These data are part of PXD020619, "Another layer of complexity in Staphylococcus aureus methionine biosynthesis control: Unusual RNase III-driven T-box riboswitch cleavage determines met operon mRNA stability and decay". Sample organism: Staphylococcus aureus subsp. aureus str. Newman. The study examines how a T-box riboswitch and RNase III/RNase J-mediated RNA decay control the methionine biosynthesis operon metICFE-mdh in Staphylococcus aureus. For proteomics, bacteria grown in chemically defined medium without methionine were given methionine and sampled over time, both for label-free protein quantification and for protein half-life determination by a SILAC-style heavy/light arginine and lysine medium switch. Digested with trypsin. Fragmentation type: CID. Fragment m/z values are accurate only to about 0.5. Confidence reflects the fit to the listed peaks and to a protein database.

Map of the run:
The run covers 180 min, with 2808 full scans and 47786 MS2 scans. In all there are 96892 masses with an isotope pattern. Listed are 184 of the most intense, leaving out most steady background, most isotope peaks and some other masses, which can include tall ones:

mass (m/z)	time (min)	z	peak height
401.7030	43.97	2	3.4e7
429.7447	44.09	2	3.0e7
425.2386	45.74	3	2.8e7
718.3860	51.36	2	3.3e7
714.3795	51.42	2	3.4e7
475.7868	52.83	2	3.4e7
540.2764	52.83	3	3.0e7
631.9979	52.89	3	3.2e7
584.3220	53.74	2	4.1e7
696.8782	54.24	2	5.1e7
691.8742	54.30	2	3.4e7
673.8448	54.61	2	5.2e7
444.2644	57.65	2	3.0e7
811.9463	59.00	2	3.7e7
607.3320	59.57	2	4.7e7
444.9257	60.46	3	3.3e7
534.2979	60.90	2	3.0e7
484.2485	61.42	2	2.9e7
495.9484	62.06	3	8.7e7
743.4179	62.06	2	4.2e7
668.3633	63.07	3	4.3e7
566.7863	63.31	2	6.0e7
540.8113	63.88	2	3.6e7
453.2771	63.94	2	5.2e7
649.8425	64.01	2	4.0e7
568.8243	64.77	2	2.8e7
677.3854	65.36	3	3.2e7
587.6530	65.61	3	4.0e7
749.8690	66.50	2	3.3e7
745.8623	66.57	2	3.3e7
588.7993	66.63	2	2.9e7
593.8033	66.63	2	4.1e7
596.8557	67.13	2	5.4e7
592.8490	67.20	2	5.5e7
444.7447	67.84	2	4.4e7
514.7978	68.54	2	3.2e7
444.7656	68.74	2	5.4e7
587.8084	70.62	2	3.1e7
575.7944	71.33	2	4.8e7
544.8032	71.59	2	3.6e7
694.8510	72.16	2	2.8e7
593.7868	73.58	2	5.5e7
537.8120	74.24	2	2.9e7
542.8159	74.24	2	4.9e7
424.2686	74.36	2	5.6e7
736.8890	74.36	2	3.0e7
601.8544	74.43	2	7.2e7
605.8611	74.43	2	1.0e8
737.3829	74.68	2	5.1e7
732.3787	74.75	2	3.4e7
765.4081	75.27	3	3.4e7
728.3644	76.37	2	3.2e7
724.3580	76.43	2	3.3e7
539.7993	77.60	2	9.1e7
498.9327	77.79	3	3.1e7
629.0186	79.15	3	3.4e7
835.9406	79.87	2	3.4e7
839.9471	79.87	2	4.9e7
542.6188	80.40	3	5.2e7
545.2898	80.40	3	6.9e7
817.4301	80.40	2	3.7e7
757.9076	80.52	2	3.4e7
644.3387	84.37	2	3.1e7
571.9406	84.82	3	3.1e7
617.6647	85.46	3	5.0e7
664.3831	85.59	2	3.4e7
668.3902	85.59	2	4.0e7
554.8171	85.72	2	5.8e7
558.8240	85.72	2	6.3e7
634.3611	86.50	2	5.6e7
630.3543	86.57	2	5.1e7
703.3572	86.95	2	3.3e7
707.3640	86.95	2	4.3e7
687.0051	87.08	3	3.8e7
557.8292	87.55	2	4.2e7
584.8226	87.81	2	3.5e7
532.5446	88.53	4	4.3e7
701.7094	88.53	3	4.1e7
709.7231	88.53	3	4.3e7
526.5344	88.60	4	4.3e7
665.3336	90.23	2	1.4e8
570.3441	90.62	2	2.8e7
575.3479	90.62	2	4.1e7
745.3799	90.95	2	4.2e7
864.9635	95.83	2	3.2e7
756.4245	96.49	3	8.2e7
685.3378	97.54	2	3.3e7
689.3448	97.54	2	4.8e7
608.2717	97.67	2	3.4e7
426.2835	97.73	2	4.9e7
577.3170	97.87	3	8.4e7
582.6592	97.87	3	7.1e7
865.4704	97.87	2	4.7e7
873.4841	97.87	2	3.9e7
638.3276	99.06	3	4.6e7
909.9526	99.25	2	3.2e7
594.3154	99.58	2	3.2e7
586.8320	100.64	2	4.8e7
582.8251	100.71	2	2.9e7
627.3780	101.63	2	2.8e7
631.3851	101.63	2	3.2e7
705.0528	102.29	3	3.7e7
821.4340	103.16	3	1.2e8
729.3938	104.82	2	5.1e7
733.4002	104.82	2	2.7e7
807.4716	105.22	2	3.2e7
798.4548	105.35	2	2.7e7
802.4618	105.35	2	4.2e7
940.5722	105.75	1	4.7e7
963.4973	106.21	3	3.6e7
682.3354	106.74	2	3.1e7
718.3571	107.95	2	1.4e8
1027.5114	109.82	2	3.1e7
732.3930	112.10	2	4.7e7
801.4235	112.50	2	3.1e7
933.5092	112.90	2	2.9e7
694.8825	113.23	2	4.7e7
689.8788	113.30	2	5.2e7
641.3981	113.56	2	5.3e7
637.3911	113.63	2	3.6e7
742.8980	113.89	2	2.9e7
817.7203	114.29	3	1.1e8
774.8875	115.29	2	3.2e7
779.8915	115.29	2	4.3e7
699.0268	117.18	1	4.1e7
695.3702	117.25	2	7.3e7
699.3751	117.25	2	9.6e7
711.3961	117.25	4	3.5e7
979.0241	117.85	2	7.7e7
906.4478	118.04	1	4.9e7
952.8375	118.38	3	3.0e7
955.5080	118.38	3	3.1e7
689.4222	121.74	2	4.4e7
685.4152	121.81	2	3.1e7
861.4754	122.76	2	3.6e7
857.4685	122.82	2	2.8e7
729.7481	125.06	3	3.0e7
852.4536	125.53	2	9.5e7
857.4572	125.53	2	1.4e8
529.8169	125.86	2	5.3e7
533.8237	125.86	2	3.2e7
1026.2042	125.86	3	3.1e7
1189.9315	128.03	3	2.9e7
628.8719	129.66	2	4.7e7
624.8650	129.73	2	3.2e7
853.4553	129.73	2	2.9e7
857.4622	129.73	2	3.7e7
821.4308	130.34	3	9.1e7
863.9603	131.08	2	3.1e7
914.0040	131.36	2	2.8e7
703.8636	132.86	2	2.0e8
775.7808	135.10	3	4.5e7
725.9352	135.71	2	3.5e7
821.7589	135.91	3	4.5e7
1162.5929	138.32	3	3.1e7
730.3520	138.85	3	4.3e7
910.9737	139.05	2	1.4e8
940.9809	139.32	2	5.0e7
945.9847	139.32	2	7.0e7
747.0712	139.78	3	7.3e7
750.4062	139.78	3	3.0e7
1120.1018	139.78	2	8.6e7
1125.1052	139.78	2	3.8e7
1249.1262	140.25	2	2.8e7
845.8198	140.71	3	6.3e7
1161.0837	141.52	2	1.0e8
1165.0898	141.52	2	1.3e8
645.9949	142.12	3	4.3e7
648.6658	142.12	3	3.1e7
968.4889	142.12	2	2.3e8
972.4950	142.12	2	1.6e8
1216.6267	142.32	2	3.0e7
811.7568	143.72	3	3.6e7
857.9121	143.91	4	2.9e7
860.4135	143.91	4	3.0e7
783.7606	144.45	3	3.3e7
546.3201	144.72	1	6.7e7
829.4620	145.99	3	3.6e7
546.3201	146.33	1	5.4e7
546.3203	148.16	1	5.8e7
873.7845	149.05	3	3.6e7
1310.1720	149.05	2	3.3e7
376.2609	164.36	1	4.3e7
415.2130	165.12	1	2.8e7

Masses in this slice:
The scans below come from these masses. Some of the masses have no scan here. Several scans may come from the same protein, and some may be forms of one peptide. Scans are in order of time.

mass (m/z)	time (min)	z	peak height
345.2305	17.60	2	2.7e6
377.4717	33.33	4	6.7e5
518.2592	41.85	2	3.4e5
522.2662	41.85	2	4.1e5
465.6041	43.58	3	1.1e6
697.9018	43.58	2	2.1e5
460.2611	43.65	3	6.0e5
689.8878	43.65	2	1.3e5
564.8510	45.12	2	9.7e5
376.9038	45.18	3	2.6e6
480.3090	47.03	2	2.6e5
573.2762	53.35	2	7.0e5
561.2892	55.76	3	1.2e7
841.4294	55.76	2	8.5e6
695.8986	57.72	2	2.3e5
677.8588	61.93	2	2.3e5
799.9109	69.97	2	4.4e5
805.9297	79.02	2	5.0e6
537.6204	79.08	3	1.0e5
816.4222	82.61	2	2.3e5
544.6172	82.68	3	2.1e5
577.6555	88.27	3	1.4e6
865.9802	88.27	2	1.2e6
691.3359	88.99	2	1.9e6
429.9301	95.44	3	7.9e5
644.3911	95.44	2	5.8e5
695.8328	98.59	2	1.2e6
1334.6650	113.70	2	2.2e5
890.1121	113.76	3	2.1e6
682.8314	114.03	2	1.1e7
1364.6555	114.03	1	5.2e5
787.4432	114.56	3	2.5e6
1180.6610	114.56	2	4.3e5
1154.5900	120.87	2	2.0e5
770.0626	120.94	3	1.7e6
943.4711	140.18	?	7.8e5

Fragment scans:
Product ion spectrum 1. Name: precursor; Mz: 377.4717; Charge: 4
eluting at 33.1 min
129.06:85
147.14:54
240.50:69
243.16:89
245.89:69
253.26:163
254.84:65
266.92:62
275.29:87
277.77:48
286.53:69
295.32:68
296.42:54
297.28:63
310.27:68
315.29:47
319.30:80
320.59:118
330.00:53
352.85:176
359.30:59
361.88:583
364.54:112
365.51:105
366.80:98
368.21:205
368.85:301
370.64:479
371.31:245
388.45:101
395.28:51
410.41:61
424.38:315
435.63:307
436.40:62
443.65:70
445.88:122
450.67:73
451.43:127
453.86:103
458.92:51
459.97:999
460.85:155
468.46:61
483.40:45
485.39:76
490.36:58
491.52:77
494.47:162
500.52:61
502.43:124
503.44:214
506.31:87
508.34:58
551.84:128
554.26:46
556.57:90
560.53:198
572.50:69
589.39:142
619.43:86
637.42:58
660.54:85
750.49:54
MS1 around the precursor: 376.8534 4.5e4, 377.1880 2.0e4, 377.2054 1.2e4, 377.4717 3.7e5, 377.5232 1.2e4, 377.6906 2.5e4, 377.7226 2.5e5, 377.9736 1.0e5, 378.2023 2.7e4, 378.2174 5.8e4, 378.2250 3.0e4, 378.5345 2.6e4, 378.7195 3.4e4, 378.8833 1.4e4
Top hit: HEKLELPASNIKK
Reliability: 99%
Peak labels: 147.14 [y1]; 275.29 [y2]; 366.80 [b6-H2O++]; 388.45 [y3]; 395.28 [b3]; 424.38 [b7++]; 435.63 [y8++]; 459.97 [b8++]; 485.39 [y4-NH3]; 490.36 [b4-H2O]; 494.47 [b9-H2O++]; 500.52 [y9++]; 502.43 [y4]; 503.44 [b9++]; 508.34 [b4]; 560.53 [b10++]; 589.39 [y5]; 619.43 [b5-H2O]; 637.42 [b5]; 660.54 [y6]; 750.49 [b6]

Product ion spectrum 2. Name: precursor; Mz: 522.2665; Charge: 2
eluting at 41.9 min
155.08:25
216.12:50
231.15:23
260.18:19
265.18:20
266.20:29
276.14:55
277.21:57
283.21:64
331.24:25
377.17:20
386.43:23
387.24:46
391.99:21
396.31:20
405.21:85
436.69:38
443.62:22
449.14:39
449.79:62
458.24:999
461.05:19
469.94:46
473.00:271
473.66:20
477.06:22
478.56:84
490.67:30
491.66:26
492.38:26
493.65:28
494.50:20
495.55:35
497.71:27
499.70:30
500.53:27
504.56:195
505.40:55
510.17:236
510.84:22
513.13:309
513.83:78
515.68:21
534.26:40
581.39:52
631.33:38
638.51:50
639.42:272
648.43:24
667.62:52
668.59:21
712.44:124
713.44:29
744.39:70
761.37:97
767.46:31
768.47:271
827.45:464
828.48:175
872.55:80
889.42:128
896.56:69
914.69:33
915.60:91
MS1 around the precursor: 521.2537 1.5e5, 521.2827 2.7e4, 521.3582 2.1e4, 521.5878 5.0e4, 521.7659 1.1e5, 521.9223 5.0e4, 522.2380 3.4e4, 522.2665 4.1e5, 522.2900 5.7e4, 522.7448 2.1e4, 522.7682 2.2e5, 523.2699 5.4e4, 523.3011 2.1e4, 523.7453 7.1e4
Top hit: GAFEENIQK(+8.01)
Reliability: 99%
Peak labels: 155.08 [y1]; 265.18 [y2-H2O]; 266.20 [y2-NH3]; 276.14 [b3]; 283.21 [y2]; 377.17 [a4]; 387.24 [b4-H2O]; 396.31 [y3]; 405.21 [b4]; 458.24 [y7++]; 510.17 [y4]; 513.13 [parent-H2O++]; 534.26 [b5]; 631.33 [b6-NH3]; 639.42 [y5]; 648.43 [b6]; 744.39 [b7-NH3]; 761.37 [b7]; 768.47 [y6]; 872.55 [b8-NH3]; 889.42 [b8]; 915.60 [y7]

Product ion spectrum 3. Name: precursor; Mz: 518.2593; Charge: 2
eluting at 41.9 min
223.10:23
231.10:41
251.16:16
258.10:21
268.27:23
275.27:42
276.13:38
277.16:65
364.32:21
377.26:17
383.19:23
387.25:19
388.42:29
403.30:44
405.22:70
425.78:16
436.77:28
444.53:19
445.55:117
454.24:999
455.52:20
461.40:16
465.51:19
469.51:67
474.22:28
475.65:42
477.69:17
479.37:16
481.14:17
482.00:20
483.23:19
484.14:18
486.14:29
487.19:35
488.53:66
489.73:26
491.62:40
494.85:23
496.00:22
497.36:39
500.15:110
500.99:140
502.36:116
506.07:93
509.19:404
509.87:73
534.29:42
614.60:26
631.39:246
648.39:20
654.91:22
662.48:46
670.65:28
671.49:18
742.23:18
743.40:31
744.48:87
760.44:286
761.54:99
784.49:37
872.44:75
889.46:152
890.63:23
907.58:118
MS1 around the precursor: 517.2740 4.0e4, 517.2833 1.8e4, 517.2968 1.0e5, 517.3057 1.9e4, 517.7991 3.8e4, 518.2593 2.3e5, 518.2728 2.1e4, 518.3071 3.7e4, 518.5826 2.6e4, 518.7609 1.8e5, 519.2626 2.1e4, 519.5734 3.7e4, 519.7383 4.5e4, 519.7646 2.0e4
Compared with scan 2, this peptide measures about 8.01 Da lighter. Recurring here: scan 2's b4, b5 and b8. Moved by the same mass: that scan's y2 to 275.27, y3 to 388.42, y4 to 502.36, y5 to 631.39, y6 to 760.44.
Top hit: GAFEENIQK
Reliability: 99%
Peak labels: 275.27 [y2]; 387.25 [b4-H2O]; 388.42 [y3]; 405.22 [b4]; 454.24 [y7++]; 502.36 [y4]; 509.19 [parent-H2O++]; 534.29 [b5]; 631.39 [y5]; 744.48 [b7-NH3]; 760.44 [y6]; 761.54 [y6 iso1]; 872.44 [b8-NH3]; 889.46 [b8]; 890.63 [b8 iso1]; 907.58 [y7]

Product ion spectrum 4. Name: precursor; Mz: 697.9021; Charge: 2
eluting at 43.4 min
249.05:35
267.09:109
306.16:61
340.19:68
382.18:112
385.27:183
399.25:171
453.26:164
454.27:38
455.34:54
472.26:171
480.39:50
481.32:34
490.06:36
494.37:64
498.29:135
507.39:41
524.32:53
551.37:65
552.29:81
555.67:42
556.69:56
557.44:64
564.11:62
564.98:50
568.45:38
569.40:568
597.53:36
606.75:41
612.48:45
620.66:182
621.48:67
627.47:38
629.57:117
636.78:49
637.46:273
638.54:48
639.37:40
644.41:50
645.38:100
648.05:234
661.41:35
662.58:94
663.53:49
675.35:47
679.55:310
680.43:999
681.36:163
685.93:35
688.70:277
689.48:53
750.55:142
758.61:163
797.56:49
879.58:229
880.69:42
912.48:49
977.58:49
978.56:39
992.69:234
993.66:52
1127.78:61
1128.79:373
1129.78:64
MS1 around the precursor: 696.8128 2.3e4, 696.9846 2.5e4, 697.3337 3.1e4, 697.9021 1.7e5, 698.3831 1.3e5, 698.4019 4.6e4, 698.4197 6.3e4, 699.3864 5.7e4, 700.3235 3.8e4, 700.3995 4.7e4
Top hit: HEK(+8.01)LELPASNIK(+8.01)
Reliability: 99%
Peak labels: 267.09 [b2]; 385.27 [b3-H2O]; 498.29 [b4-H2O]; 627.47 [b5-H2O]; 629.57 [y11++]; 637.46 [y6]; 638.54 [y6 iso1]; 645.38 [b5]; 750.55 [y7]; 758.61 [b6]; 879.58 [y8]; 880.69 [y8 iso1]; 992.69 [y9]; 993.66 [y9 iso1]; 1127.78 [b10]; 1128.79 [y10]; 1129.78 [y10 iso1]

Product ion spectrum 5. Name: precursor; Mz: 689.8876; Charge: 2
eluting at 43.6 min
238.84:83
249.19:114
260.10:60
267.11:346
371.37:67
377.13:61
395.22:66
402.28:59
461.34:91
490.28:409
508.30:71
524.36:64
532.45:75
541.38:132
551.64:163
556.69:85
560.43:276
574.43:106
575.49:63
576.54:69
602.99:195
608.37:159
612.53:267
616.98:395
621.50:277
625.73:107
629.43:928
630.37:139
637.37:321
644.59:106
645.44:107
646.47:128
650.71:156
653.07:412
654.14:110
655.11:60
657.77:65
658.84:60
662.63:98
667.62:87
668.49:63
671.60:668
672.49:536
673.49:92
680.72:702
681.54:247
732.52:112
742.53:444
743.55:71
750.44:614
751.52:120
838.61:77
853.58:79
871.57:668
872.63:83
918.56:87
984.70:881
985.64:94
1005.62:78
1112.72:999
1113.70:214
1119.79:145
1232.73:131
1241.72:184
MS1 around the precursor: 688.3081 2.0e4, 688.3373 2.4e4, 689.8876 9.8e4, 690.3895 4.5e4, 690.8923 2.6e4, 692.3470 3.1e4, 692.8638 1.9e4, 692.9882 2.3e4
Against scan 4, this peptide measures about 16.03 Da lighter. Recurring here: that scan's b2. Moved by the same mass, divided by the ion's charge: that scan's y10 to 1112.72, y11++ to 621.50.
Top hit: HEKLELPASNIK
Reliability: 99%
Peak labels: 249.19 [b2-H2O]; 260.10 [y2]; 267.11 [b2]; 377.13 [b3-H2O]; 395.22 [b3]; 461.34 [y4]; 490.28 [b4-H2O]; 508.30 [b4]; 532.45 [y5]; 560.43 [b10++]; 612.53 [y11-H2O++ or y6-NH3]; 616.98 [b11++]; 621.50 [y11++]; 629.43 [y6]; 630.37 [y6 iso1]; 637.37 [b5]; 680.72 [parent-H2O++]; 732.52 [b6-H2O]; 742.53 [y7]; 743.55 [y7 iso1]; 750.44 [b6]; 751.52 [b6 iso1]; 853.58 [y8-H2O]; 871.57 [y8]; 872.63 [y8 iso1]; 918.56 [b8]; 984.70 [y9]; 985.64 [y9 iso1]; 1005.62 [b9]; 1112.72 [y10]; 1113.70 [y10 iso1]; 1232.73 [b11]; 1241.72 [y11]

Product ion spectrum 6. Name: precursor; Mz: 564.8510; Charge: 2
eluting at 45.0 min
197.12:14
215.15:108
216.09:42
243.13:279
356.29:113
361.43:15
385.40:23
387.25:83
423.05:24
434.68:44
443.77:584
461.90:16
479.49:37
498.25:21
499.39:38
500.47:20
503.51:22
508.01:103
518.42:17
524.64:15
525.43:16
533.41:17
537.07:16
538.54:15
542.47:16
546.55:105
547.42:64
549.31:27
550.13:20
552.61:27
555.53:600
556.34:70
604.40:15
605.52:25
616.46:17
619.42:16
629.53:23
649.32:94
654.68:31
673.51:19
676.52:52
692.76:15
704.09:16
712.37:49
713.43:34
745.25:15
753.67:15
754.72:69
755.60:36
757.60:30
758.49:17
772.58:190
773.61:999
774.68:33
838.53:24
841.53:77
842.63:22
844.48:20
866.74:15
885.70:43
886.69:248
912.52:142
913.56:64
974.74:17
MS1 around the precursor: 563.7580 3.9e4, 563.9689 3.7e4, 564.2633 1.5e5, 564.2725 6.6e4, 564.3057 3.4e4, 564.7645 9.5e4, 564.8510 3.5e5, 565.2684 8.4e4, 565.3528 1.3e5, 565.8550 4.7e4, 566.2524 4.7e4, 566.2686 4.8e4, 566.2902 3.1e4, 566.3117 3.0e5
Top hit: LELPASNIK(+8.01)K(+8.01)
Reliability: 99%
Peak labels: 215.15 [a2]; 243.13 [b2]; 356.29 [b3]; 387.25 [y7++ or y3-NH3]; 443.77 [y8++]; 555.53 [parent-H2O++]; 605.52 [y5]; 676.52 [y6]; 773.61 [y7]; 774.68 [y7 iso1]; 838.53 [b8]; 886.69 [y8]

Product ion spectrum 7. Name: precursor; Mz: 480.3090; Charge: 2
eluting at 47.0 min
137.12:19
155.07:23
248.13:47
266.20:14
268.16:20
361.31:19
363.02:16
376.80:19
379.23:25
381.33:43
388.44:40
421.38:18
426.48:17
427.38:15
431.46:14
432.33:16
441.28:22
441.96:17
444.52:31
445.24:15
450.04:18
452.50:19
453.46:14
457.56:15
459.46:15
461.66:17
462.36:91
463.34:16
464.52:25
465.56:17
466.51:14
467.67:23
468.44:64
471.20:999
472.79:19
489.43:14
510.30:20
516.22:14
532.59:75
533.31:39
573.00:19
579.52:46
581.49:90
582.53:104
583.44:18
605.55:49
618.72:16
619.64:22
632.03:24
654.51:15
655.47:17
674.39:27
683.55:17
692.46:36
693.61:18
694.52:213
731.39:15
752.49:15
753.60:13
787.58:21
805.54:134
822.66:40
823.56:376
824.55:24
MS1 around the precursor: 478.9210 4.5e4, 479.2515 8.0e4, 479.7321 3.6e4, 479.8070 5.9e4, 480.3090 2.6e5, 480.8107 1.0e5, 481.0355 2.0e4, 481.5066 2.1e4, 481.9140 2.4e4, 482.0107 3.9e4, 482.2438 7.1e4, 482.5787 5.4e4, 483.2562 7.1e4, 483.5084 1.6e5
Top hit: K(+8.01)EIAEILK(+8.01)
Reliability: 99%
Peak labels: 155.07 [y1]; 248.13 [b2-H2O]; 268.16 [y2]; 379.23 [b3]; 381.33 [y3]; 471.20 [parent-H2O++]; 510.30 [y4]; 579.52 [b5]; 581.49 [y5]; 674.39 [b6-H2O]; 692.46 [b6]; 693.61 [b6 iso1]; 694.52 [y6]; 787.58 [b7-H2O]; 805.54 [b7]; 823.56 [y7]; 824.55 [y7 iso1]

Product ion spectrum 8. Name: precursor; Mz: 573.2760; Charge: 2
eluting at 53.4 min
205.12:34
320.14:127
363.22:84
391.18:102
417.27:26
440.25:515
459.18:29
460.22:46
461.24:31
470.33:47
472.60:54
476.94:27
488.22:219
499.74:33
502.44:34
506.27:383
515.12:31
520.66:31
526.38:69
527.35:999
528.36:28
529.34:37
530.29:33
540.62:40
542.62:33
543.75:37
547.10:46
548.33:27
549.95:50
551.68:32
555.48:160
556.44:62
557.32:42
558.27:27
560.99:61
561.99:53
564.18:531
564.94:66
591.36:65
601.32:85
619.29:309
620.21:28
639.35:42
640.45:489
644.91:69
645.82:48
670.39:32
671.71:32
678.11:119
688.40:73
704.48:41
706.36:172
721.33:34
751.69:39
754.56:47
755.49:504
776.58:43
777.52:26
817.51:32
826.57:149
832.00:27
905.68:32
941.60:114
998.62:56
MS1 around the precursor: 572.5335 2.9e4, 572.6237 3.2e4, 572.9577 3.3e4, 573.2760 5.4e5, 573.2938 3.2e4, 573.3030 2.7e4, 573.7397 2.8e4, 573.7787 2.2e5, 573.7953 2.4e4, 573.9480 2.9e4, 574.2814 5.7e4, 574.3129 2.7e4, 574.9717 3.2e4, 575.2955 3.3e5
Top hit: FGDADISPGTR(+10.01)
Reliability: 99%
Peak labels: 205.12 [b2]; 320.14 [b3]; 363.22 [a4]; 391.18 [b4]; 440.25 [y4]; 488.22 [b5-H2O]; 506.27 [b5]; 527.35 [y5]; 528.36 [y5 iso1]; 564.18 [parent-H2O++]; 601.32 [b6-H2O]; 619.29 [b6]; 620.21 [b6 iso1]; 640.45 [y6]; 688.40 [b7-H2O]; 706.36 [b7]; 755.49 [y7]; 826.57 [y8]; 941.60 [y9]; 998.62 [y10]

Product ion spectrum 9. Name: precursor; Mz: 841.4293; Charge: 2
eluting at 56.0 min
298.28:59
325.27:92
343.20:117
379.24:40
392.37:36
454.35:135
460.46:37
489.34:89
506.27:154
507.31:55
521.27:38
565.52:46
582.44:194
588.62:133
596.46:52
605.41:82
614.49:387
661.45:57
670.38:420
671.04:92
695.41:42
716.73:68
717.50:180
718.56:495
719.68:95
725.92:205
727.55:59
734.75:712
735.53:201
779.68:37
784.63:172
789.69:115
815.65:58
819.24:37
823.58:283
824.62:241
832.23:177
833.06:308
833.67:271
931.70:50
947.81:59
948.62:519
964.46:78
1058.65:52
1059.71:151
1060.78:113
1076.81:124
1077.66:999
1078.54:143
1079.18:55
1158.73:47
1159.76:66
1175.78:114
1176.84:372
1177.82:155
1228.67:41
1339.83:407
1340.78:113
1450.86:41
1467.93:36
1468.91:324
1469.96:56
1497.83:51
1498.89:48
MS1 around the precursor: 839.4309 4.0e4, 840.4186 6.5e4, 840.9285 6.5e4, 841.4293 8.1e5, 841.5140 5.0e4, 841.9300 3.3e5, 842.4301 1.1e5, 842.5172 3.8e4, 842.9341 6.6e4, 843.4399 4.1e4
Top hit: NVEYVEDDK(+8.01)QGVLR(+10.01)
Reliability: 99%
Peak labels: 298.28 [y2]; 325.27 [b3-H2O]; 343.20 [b3]; 454.35 [y4]; 489.34 [b4-NH3]; 506.27 [b4]; 507.31 [b4 iso1]; 565.52 [y5-NH3]; 582.44 [y5]; 605.41 [b5]; 661.45 [y11-H2O++]; 670.38 [y11++]; 717.50 [b6-NH3]; 718.56 [y6]; 719.68 [y6 iso1]; 725.92 [y12-H2O++]; 734.75 [y12++]; 784.63 [y13++]; 815.65 [y7-H2O]; 833.67 [y7]; 931.70 [y8-NH3]; 948.62 [y8]; 964.46 [b8]; 1059.71 [y9-H2O]; 1060.78 [y9-H2O iso1]; 1077.66 [y9]; 1078.54 [y9 iso1]; 1158.73 [y10-H2O]; 1159.76 [y10-NH3]; 1176.84 [y10]; 1177.82 [y10 iso1]; 1228.67 [b10]; 1339.83 [y11]; 1340.78 [y11 iso1]; 1450.86 [y12-H2O]; 1468.91 [y12]; 1469.96 [y12 iso1]; 1497.83 [b13]; 1498.89 [b13 iso1]

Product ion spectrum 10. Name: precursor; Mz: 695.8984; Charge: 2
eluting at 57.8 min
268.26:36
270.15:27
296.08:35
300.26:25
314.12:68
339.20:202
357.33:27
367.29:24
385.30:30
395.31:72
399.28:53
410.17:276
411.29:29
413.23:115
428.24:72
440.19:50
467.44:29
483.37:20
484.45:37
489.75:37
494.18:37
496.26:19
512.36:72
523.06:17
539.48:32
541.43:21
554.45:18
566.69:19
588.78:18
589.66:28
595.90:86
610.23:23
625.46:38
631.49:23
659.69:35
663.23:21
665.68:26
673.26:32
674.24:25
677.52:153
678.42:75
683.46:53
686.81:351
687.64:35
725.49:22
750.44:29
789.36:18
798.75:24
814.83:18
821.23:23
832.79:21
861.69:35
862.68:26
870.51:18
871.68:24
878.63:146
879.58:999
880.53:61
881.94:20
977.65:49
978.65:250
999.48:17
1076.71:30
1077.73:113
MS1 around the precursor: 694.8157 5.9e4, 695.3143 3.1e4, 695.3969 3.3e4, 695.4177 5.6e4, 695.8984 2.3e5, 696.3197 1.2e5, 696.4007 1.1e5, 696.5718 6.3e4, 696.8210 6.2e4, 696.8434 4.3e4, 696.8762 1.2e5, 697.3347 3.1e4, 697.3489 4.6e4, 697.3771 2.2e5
Top hit: EAIVVPVYK(+8.01)NDK(+8.01)
Reliability: 99%
Peak labels: 270.15 [y2]; 367.29 [y3-NH3]; 385.30 [a4]; 395.31 [b4-H2O]; 413.23 [b4]; 484.45 [a5]; 512.36 [b5]; 539.48 [y9++]; 595.90 [y10++]; 631.49 [y11++]; 683.46 [y5]; 686.81 [parent-H2O++]; 871.68 [b8]; 879.58 [y7]; 880.53 [y7 iso1]; 978.65 [y8]; 1077.73 [y9]

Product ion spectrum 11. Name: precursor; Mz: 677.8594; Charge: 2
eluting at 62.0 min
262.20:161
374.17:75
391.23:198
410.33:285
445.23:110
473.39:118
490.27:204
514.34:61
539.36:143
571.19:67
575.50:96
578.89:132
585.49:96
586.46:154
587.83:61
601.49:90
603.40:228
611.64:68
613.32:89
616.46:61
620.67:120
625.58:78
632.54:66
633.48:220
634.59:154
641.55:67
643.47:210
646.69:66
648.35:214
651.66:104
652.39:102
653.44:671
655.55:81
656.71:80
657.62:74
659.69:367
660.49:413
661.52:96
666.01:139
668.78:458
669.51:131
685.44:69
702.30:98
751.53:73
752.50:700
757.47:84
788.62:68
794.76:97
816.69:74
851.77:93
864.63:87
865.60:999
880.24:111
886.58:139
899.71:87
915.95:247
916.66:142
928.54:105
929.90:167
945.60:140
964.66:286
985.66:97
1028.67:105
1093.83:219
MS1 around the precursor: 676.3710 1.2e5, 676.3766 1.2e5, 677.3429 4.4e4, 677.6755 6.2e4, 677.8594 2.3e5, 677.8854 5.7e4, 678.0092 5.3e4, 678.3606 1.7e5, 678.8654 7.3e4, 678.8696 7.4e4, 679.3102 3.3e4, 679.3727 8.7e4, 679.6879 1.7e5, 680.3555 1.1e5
Top hit: FNEVLVNEPSAK(+8.01)
Reliability: 99%
Peak labels: 262.20 [b2]; 374.17 [b3-NH3]; 391.23 [b3]; 410.33 [y4]; 490.27 [b4]; 539.36 [y5]; 575.50 [a5]; 586.46 [b5-NH3]; 603.40 [b5]; 653.44 [y6]; 668.78 [parent-H2O++]; 685.44 [b6-NH3]; 752.50 [y7]; 816.69 [b7]; 865.60 [y8]; 928.54 [b8-NH3]; 945.60 [b8]; 964.66 [y9]

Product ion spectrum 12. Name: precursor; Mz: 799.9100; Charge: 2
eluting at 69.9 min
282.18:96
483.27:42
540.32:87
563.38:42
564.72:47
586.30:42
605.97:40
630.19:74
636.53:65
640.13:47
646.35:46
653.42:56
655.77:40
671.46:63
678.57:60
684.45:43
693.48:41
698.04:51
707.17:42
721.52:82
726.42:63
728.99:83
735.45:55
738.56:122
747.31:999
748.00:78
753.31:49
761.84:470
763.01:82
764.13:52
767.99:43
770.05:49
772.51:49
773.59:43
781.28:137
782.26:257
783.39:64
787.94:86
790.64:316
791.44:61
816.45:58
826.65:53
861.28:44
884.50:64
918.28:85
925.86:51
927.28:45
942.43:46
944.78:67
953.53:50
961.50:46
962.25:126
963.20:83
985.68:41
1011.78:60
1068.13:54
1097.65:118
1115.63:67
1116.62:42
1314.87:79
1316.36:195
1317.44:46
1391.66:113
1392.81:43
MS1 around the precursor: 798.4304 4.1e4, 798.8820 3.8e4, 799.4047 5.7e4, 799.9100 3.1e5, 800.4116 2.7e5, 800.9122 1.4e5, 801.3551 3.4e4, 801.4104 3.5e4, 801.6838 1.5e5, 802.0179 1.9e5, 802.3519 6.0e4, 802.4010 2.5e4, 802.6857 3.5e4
Top hit: AK(+8.01)FENGQWFIQGR(+10.01)
Reliability: 65%
Peak labels: 483.27 [y4]; 630.19 [y5]; 790.64 [parent-H2O++]; 816.45 [y6]; 1097.65 [y9-H2O]; 1115.63 [y9]; 1391.66 [y11]; 1392.81 [y11 iso1]

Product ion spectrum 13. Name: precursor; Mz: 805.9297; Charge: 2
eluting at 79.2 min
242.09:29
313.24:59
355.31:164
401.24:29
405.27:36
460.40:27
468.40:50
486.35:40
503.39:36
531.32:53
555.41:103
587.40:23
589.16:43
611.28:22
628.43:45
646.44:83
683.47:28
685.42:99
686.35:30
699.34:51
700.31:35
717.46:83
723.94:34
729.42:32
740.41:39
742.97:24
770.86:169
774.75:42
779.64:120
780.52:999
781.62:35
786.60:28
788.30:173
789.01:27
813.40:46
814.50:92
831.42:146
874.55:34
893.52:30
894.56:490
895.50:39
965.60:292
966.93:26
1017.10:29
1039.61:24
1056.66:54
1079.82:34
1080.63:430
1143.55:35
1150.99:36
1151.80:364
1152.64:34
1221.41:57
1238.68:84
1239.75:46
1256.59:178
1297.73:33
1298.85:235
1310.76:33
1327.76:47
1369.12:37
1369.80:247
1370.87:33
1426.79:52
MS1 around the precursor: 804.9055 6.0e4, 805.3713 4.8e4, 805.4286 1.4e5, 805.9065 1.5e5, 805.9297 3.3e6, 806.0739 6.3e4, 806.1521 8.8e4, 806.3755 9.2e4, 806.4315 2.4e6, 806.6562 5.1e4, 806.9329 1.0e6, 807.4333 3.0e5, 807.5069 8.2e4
Top hit: LQAFADANPQSIAVR(+10.01)
Reliability: 99%
Peak labels: 242.09 [b2]; 313.24 [b3]; 355.31 [y3]; 460.40 [b4]; 468.40 [y4]; 503.39 [a5]; 531.32 [b5]; 555.41 [y5]; 628.43 [b6-H2O]; 646.44 [b6]; 683.47 [y6]; 685.42 [y13++]; 699.34 [b7-H2O]; 717.46 [b7]; 780.52 [y7]; 781.62 [y7 iso1]; 813.40 [b8-H2O]; 814.50 [b8-NH3]; 831.42 [b8]; 894.56 [y8]; 895.50 [y8 iso1]; 965.60 [y9]; 1039.61 [b10-NH3]; 1056.66 [b10]; 1080.63 [y10]; 1143.55 [b11]; 1151.80 [y11]; 1152.64 [y11 iso1]; 1238.68 [b12-H2O]; 1256.59 [b12]; 1298.85 [y12]; 1310.76 [b13-NH3]; 1327.76 [b13]; 1369.80 [y13]; 1370.87 [y13 iso1]; 1426.79 [b14]

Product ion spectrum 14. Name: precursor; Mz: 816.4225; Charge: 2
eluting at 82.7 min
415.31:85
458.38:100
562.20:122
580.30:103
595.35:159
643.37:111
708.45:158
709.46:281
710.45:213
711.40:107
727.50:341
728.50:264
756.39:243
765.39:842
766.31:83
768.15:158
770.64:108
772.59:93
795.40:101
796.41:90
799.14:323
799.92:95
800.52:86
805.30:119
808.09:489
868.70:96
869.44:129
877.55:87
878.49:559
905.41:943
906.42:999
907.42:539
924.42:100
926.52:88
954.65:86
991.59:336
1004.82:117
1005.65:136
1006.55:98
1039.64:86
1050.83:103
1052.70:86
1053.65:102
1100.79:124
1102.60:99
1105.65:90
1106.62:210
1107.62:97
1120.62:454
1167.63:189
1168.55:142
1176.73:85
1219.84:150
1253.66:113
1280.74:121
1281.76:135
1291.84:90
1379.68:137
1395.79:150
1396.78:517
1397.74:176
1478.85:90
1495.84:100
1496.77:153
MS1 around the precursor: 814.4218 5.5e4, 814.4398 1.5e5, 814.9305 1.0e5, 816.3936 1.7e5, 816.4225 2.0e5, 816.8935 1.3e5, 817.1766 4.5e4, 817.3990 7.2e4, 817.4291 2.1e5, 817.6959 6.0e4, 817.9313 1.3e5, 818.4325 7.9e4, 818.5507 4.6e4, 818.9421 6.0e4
Top hit: HVDIDVEDNELVVK(+8.01)
Reliability: 99%
Peak labels: 562.20 [b5-H2O]; 580.30 [b5]; 595.35 [y5]; 709.46 [y6]; 905.41 [b8-H2O]; 1052.70 [y9]; 1167.63 [y10]; 1168.55 [y10 iso1]; 1280.74 [y11]; 1395.79 [y12]

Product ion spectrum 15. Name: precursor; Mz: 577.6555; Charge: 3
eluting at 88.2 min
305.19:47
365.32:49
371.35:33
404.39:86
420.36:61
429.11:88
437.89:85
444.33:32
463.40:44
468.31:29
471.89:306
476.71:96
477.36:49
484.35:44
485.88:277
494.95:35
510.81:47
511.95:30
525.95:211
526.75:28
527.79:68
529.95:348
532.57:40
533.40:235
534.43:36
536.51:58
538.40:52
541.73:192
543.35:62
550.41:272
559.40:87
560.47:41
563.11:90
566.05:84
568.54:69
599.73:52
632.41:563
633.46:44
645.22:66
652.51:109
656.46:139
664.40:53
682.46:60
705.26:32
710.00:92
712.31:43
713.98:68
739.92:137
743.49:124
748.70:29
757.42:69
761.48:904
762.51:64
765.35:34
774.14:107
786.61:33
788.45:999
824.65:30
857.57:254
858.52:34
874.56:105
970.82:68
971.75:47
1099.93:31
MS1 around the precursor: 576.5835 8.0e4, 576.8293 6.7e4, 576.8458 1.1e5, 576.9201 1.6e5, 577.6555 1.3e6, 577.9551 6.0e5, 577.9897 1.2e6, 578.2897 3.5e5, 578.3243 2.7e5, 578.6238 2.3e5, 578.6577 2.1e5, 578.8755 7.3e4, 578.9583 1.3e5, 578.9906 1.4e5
Top hit: ALKETLSNIEVEVSAK
Reliability: 99%
Peak labels: 305.19 [y3]; 404.39 [y4]; 437.89 [y8++]; 485.88 [b9++ or y9-H2O++]; 494.95 [y9++]; 533.40 [y5]; 534.43 [y5 iso1]; 538.40 [y10++]; 543.35 [b5]; 550.41 [b10++]; 632.41 [y6]; 633.46 [y6 iso1]; 656.46 [b6]; 664.40 [b12++]; 710.00 [y13++]; 713.98 [b13++]; 743.49 [b7]; 761.48 [y7]; 762.51 [y7 iso1]; 774.14 [y14++]; 857.57 [b8]; 858.52 [b8 iso1]; 874.56 [y8]

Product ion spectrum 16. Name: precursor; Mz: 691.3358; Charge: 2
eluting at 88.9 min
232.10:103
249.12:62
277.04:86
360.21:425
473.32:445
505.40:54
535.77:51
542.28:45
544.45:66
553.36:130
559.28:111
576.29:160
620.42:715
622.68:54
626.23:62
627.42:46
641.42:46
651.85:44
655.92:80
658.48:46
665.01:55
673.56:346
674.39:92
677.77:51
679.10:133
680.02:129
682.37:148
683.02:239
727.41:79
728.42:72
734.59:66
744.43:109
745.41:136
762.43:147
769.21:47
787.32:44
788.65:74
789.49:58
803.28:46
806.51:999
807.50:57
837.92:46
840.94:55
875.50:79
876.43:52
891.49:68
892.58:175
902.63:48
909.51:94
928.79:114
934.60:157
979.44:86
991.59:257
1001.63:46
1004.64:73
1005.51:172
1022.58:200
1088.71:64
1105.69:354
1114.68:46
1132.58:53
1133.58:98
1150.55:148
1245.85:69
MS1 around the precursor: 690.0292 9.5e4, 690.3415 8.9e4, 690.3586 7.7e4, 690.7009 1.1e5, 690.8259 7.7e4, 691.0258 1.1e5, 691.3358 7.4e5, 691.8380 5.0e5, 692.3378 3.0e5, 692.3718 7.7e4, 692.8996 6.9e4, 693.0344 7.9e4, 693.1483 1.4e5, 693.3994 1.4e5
Top hit: FENGQWFIQGR
Reliability: 99%
Peak labels: 232.10 [y2]; 249.12 [a2]; 277.04 [b2]; 360.21 [y3]; 473.32 [y4]; 553.36 [y9++]; 559.28 [b5-NH3]; 576.29 [b5]; 620.42 [y5]; 682.37 [parent-H2O++]; 744.43 [b6-H2O]; 745.41 [b6-NH3]; 762.43 [b6]; 806.51 [y6]; 807.50 [y6 iso1]; 891.49 [b7-H2O]; 909.51 [b7]; 934.60 [y7]; 991.59 [y8]; 1004.64 [b8-H2O]; 1005.51 [b8-NH3]; 1022.58 [b8]; 1105.69 [y9]; 1132.58 [b9-H2O]; 1133.58 [b9-NH3]; 1150.55 [b9]

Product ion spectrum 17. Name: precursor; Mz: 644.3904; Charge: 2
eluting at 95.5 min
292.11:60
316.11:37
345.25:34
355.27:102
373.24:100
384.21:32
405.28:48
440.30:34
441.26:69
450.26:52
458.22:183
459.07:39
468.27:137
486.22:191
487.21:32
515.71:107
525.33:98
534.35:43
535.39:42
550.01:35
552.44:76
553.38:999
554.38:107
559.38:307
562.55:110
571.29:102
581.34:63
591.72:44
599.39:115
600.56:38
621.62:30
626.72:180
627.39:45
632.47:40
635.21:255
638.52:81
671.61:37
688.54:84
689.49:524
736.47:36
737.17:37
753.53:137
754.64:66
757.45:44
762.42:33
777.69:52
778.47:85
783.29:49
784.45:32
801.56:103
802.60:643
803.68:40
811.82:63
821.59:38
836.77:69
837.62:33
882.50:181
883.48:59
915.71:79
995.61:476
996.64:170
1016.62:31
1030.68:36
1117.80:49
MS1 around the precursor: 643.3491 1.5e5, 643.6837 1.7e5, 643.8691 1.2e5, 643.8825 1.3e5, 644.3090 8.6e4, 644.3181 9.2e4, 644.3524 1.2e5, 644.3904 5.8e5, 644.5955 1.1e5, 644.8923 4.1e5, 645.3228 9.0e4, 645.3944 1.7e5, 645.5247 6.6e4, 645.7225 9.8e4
Top hit: GLSDILK(+8.01)PALSR(+10.01)
Reliability: 99%
Peak labels: 355.27 [b4-H2O]; 373.24 [b4]; 458.22 [a5 or y8++]; 468.27 [b5-H2O]; 486.22 [b5]; 487.21 [b5 iso1]; 553.38 [y5]; 554.38 [y5 iso1]; 559.38 [y10++]; 581.34 [b6-H2O]; 599.39 [b6]; 600.56 [b6 iso1]; 635.21 [parent-H2O++]; 689.49 [y6]; 802.60 [y7]; 803.68 [y7 iso1]; 915.71 [y8]; 1016.62 [b10]; 1030.68 [y9]; 1117.80 [y10]

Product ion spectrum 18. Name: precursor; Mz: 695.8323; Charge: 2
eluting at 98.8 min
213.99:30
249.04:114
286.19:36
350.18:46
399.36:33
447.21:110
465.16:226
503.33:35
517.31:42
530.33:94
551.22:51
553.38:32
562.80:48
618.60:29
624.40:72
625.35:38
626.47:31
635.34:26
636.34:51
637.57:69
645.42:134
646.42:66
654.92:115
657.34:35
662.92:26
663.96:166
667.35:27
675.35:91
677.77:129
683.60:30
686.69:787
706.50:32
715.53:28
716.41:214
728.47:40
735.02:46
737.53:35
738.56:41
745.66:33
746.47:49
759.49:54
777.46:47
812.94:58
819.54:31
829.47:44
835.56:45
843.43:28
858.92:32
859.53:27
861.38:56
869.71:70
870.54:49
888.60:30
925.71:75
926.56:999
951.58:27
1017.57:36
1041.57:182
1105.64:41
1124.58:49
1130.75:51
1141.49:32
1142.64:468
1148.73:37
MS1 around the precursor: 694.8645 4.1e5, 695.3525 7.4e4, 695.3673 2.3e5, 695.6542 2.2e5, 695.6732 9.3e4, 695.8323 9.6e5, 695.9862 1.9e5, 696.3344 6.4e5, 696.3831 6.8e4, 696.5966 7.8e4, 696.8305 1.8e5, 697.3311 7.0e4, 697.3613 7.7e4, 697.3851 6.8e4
Top hit: TM(+15.99)TDPIADMLTR(+10.01)
Reliability: 99%
Peak labels: 249.04 [b2]; 286.19 [y2]; 350.18 [b3]; 399.36 [y3]; 447.21 [b4-H2O]; 465.16 [b4]; 530.33 [y4]; 645.42 [y5]; 646.42 [y5 iso1]; 657.34 [b6-H2O]; 675.35 [b6]; 686.69 [parent-H2O++]; 716.41 [y6]; 746.47 [b7]; 829.47 [y7]; 843.43 [b8-H2O]; 861.38 [b8]; 926.56 [y8]; 1041.57 [y9]; 1105.64 [b10]; 1124.58 [y10-H2O]; 1142.64 [y10]

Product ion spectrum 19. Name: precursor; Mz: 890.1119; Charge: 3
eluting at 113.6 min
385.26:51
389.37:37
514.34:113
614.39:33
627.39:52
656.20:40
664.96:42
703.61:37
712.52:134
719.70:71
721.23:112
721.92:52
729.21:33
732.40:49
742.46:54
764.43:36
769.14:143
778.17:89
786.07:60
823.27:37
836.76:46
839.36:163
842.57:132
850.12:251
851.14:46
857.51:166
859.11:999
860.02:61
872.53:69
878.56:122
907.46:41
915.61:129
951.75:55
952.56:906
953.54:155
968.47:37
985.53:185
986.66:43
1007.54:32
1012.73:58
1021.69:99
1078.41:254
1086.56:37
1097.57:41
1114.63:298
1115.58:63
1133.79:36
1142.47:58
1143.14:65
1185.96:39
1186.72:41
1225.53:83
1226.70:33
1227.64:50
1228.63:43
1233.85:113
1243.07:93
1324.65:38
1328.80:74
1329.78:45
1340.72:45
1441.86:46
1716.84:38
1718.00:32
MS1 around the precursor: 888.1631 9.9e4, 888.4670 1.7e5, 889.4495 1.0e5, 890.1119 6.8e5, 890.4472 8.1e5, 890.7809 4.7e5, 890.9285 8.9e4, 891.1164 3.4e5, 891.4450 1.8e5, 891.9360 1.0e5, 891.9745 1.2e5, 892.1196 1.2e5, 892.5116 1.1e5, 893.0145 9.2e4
Top hit: SR(+10.01)LDEVEIPYQTLEQDDIESIR(+10.01)
Reliability: 99%
Peak labels: 385.26 [y3]; 514.34 [y4]; 614.39 [y10++]; 627.39 [y5]; 664.96 [y11++]; 712.52 [b12-H2O++]; 721.23 [b12++]; 729.21 [y12++]; 742.46 [y6]; 769.14 [b13-H2O++]; 778.17 [b13++]; 839.36 [b7 or y7-H2O]; 842.57 [b14++]; 850.12 [y14-H2O++]; 857.51 [y7]; 859.11 [y14++]; 915.61 [y15++]; 952.56 [b8]; 953.54 [b8 iso1]; 968.47 [y8-NH3]; 985.53 [y8]; 986.66 [y8 iso1]; 1021.69 [b17++]; 1078.41 [b18++]; 1097.57 [y9-NH3]; 1114.63 [y9]; 1115.58 [y9 iso1]; 1227.64 [y10]; 1228.63 [y10 iso1]; 1233.85 [b21-H2O++]; 1243.07 [b21++]; 1328.80 [y11]; 1329.78 [y11 iso1]; 1340.72 [b11]; 1441.86 [b12]; 1716.84 [y14]; 1718.00 [y14 iso1]

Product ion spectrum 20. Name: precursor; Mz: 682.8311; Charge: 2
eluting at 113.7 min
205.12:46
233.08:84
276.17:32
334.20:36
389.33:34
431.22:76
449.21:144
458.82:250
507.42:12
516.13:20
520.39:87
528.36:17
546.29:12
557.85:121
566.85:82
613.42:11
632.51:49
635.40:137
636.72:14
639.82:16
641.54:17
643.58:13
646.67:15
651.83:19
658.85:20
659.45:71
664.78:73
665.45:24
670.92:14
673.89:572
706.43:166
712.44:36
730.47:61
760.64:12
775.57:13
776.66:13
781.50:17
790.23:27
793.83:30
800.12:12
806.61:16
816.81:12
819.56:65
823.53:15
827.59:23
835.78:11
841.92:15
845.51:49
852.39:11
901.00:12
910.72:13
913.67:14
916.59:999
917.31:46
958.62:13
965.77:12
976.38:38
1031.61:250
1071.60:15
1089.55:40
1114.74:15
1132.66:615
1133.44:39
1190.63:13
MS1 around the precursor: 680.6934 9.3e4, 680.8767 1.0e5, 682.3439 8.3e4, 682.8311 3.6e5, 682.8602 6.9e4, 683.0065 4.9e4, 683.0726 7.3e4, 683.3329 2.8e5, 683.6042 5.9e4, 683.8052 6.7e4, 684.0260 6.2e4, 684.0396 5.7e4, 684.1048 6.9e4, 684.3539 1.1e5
Top hit: TMTDPIADMLTR
Reliability: 99%
Peak labels: 205.12 [a2]; 233.08 [b2]; 276.17 [y2]; 334.20 [b3]; 389.33 [y3]; 431.22 [b4-H2O]; 449.21 [b4]; 458.82 [y8++]; 520.39 [y4]; 557.85 [y10-H2O++]; 566.85 [y10++]; 632.51 [y11++]; 635.40 [y5]; 659.45 [b6]; 673.89 [parent-H2O++]; 706.43 [y6]; 712.44 [b7-H2O]; 730.47 [b7]; 819.56 [y7]; 827.59 [b8-H2O]; 845.51 [b8]; 916.59 [y8]; 976.38 [b9]; 1031.61 [y9]; 1089.55 [b10]; 1132.66 [y10]; 1190.63 [b11]

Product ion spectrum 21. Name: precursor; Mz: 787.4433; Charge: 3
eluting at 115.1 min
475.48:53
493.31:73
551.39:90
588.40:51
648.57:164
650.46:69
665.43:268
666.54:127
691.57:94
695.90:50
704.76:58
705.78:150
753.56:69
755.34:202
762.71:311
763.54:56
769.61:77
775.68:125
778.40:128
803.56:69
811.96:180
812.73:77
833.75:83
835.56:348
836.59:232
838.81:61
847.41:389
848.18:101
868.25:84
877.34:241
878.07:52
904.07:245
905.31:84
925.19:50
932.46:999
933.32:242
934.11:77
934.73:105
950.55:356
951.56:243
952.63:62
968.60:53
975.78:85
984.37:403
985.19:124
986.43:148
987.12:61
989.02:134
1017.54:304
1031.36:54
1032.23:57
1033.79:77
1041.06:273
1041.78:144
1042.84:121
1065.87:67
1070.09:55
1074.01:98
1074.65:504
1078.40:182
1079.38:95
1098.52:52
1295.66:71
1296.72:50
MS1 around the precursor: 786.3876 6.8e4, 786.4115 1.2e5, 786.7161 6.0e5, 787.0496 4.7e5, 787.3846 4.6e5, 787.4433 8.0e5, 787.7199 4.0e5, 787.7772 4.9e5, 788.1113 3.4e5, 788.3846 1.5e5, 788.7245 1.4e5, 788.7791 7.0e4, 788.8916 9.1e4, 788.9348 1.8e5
Top hit: VLNGLGIALVSTSEGVITDK(+8.01)EAR(+10.01)
Reliability: 90%
Peak labels: 475.48 [y8++]; 650.46 [b7-NH3]; 705.78 [y13++]; 755.34 [y14++]; 811.96 [y15++]; 847.41 [y16++]; 904.07 [y17++]; 932.46 [y18++]; 950.55 [b10]; 951.56 [b10 iso1]; 989.02 [y19++ or b20++]; 1017.54 [y20++]; 1074.65 [y21++]

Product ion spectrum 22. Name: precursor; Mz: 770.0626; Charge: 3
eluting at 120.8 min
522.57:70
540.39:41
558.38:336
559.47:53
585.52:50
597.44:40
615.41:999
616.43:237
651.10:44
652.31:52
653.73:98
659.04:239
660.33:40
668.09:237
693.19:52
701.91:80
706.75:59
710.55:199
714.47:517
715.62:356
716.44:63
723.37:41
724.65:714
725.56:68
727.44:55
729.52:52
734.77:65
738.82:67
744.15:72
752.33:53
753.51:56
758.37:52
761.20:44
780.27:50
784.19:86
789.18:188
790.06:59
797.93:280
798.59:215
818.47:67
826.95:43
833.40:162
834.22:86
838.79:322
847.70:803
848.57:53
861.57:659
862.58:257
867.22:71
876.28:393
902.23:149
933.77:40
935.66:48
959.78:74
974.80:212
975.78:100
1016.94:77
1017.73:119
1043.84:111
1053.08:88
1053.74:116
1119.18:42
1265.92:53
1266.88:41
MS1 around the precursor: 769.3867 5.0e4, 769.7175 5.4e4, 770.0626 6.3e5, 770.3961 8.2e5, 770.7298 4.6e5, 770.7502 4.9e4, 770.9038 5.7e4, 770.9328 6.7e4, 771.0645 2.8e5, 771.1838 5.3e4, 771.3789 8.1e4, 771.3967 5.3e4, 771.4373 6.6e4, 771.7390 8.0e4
Top hit: AGFDDGNRPIGSFLFVGPTGVGK
Reliability: 99%
Peak labels: 540.39 [y6-H2O]; 558.38 [y6]; 559.47 [y6 iso1]; 597.44 [y7-H2O]; 615.41 [y7]; 616.43 [y7 iso1]; 659.04 [b13-H2O++]; 660.33 [b7-NH3]; 668.09 [b13++]; 714.47 [y8]; 724.65 [b14++]; 789.18 [b15-H2O++]; 797.93 [b15++]; 833.40 [b8]; 834.22 [b8 iso1]; 847.70 [b16++]; 861.57 [y9]; 862.58 [y9 iso1]; 876.28 [b17++]; 902.23 [y18++]; 959.78 [y19++]; 974.80 [y10 or b19++]; 1053.08 [b21++]; 1119.18 [y22++]

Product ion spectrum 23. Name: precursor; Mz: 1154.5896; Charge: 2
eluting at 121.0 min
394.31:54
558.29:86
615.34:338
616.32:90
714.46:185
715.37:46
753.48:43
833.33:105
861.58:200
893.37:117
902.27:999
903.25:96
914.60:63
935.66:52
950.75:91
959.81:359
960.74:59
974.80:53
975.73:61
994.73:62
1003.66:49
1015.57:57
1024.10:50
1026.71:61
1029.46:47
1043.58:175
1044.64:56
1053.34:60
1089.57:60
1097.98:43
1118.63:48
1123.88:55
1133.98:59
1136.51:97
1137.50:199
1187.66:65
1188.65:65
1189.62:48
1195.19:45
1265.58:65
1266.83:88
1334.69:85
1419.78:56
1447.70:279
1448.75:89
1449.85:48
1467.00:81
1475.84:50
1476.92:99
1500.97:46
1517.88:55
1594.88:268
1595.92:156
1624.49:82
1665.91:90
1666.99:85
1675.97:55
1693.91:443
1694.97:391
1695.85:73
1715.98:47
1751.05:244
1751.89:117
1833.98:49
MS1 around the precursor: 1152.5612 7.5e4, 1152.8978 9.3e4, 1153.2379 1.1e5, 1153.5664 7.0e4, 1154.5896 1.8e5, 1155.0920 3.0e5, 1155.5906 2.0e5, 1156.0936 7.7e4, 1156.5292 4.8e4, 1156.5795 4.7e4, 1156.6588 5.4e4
Same neutral mass as scan 22, at another charge and at about the same time. Shared peaks include that scan's b8, y6, y7, y8, y9, y18++ and y19++.
Top hit: AGFDDGNRPIGSFLFVGPTGVGK
Reliability: 99%
Peak labels: 558.29 [y6]; 615.34 [y7]; 616.32 [y7 iso1]; 714.46 [y8]; 715.37 [y8 iso1]; 833.33 [b8]; 861.58 [y9]; 902.27 [y18++]; 950.75 [y19-H2O++]; 959.81 [y19++]; 974.80 [y10]; 1015.57 [a10]; 1026.71 [b10-NH3]; 1043.58 [b10]; 1044.64 [b10 iso1]; 1187.66 [b12]; 1265.58 [y13]; 1334.69 [b13]; 1419.78 [a14]; 1447.70 [b14]; 1448.75 [b14 iso1]; 1475.84 [y15]; 1594.88 [b15]; 1595.92 [b15 iso1]; 1665.91 [a16]; 1675.97 [b16-H2O]; 1693.91 [b16]; 1694.97 [b16 iso1]; 1751.05 [b17]; 1751.89 [b17 iso1]

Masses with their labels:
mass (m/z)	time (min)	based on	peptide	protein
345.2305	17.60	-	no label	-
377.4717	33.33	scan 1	HEKLELPASNIKK	rpsH
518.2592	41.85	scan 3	GAFEENIQK	clpL
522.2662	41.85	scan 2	GAFEENIQK(+8.01)	clpL
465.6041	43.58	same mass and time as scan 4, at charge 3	HEK(+8.01)LELPASNIK(+8.01)	rpsH
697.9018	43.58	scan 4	HEK(+8.01)LELPASNIK(+8.01)	rpsH
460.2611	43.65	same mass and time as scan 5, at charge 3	HEKLELPASNIK	rpsH
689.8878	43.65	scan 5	HEKLELPASNIK	rpsH
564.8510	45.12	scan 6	LELPASNIK(+8.01)K(+8.01)	rpsH
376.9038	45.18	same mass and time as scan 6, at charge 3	LELPASNIK(+8.01)K(+8.01)	rpsH
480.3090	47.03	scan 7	K(+8.01)EIAEILK(+8.01)	rpsH
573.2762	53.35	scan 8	FGDADISPGTR(+10.01)	Uncharacterized protein (A0A0H3KGE4)
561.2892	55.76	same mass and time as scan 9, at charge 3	NVEYVEDDK(+8.01)QGVLR(+10.01)	rpsH
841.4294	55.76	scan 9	NVEYVEDDK(+8.01)QGVLR(+10.01)	rpsH
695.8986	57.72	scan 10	EAIVVPVYK(+8.01)NDK(+8.01)	dltA
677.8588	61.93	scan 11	FNEVLVNEPSAK(+8.01)	clpL
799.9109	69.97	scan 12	AK(+8.01)FENGQWFIQGR(+10.01) (uncertain)	dltA, if the peptide is right
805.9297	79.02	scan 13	LQAFADANPQSIAVR(+10.01)	dltA
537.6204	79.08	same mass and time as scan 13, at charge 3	LQAFADANPQSIAVR(+10.01)	dltA
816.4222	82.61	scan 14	HVDIDVEDNELVVK(+8.01)	clpL
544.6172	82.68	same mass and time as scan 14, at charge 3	HVDIDVEDNELVVK(+8.01)	clpL
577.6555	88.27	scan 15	ALKETLSNIEVEVSAK	rplI
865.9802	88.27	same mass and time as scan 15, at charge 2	ALKETLSNIEVEVSAK	rplI
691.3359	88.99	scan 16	FENGQWFIQGR	dltA
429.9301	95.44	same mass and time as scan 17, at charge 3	GLSDILK(+8.01)PALSR(+10.01)	clpL
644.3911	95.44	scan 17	GLSDILK(+8.01)PALSR(+10.01)	clpL
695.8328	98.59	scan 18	TM(+15.99)TDPIADMLTR(+10.01)	rpsH
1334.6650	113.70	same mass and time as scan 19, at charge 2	SR(+10.01)LDEVEIPYQTLEQDDIESIR(+10.01)	Uncharacterized protein (A0A0H3KGE4)
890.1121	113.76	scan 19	SR(+10.01)LDEVEIPYQTLEQDDIESIR(+10.01)	Uncharacterized protein (A0A0H3KGE4)
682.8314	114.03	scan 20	TMTDPIADMLTR	rpsH
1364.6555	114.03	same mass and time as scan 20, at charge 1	TMTDPIADMLTR	rpsH
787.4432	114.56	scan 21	VLNGLGIALVSTSEGVITDK(+8.01)EAR(+10.01)	rpsH
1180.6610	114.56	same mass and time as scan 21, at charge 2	VLNGLGIALVSTSEGVITDK(+8.01)EAR(+10.01)	rpsH
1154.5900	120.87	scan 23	AGFDDGNRPIGSFLFVGPTGVGK	clpL
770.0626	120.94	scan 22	AGFDDGNRPIGSFLFVGPTGVGK	clpL
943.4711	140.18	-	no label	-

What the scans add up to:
- Scans 1, 4, 5, 6, 7, 9, 18, 20 and 21: 7 peptides of Small ribosomal subunit protein uS8 (rpsH, A6QJ78). These scans cover residues 2-13, 22-41, 48-61 and 97-119 of its 132 residues.
- Scans 2, 3, 11, 14, 17, 22 and 23: 5 peptides of ATP-dependent Clp protease ATP-binding subunit ClpL (clpL, Q99R88). These scans cover residues 173-181, 216-227, 255-266, 441-463 and 686-699 of its 701 residues.
- Scans 8 and 19: 2 peptides of Uncharacterized protein (NWMN_1324, A0A0H3KGE4). These scans cover residues 39-49 and 233-254 of its 269 residues.
- Scans 10, 13 and 16: 3 peptides of D-alanine--D-alanyl carrier protein ligase (dltA, A6QFE3). These scans cover residues 8-22, 369-379 and 408-419 of its 485 residues. Scan 12 may belong here too.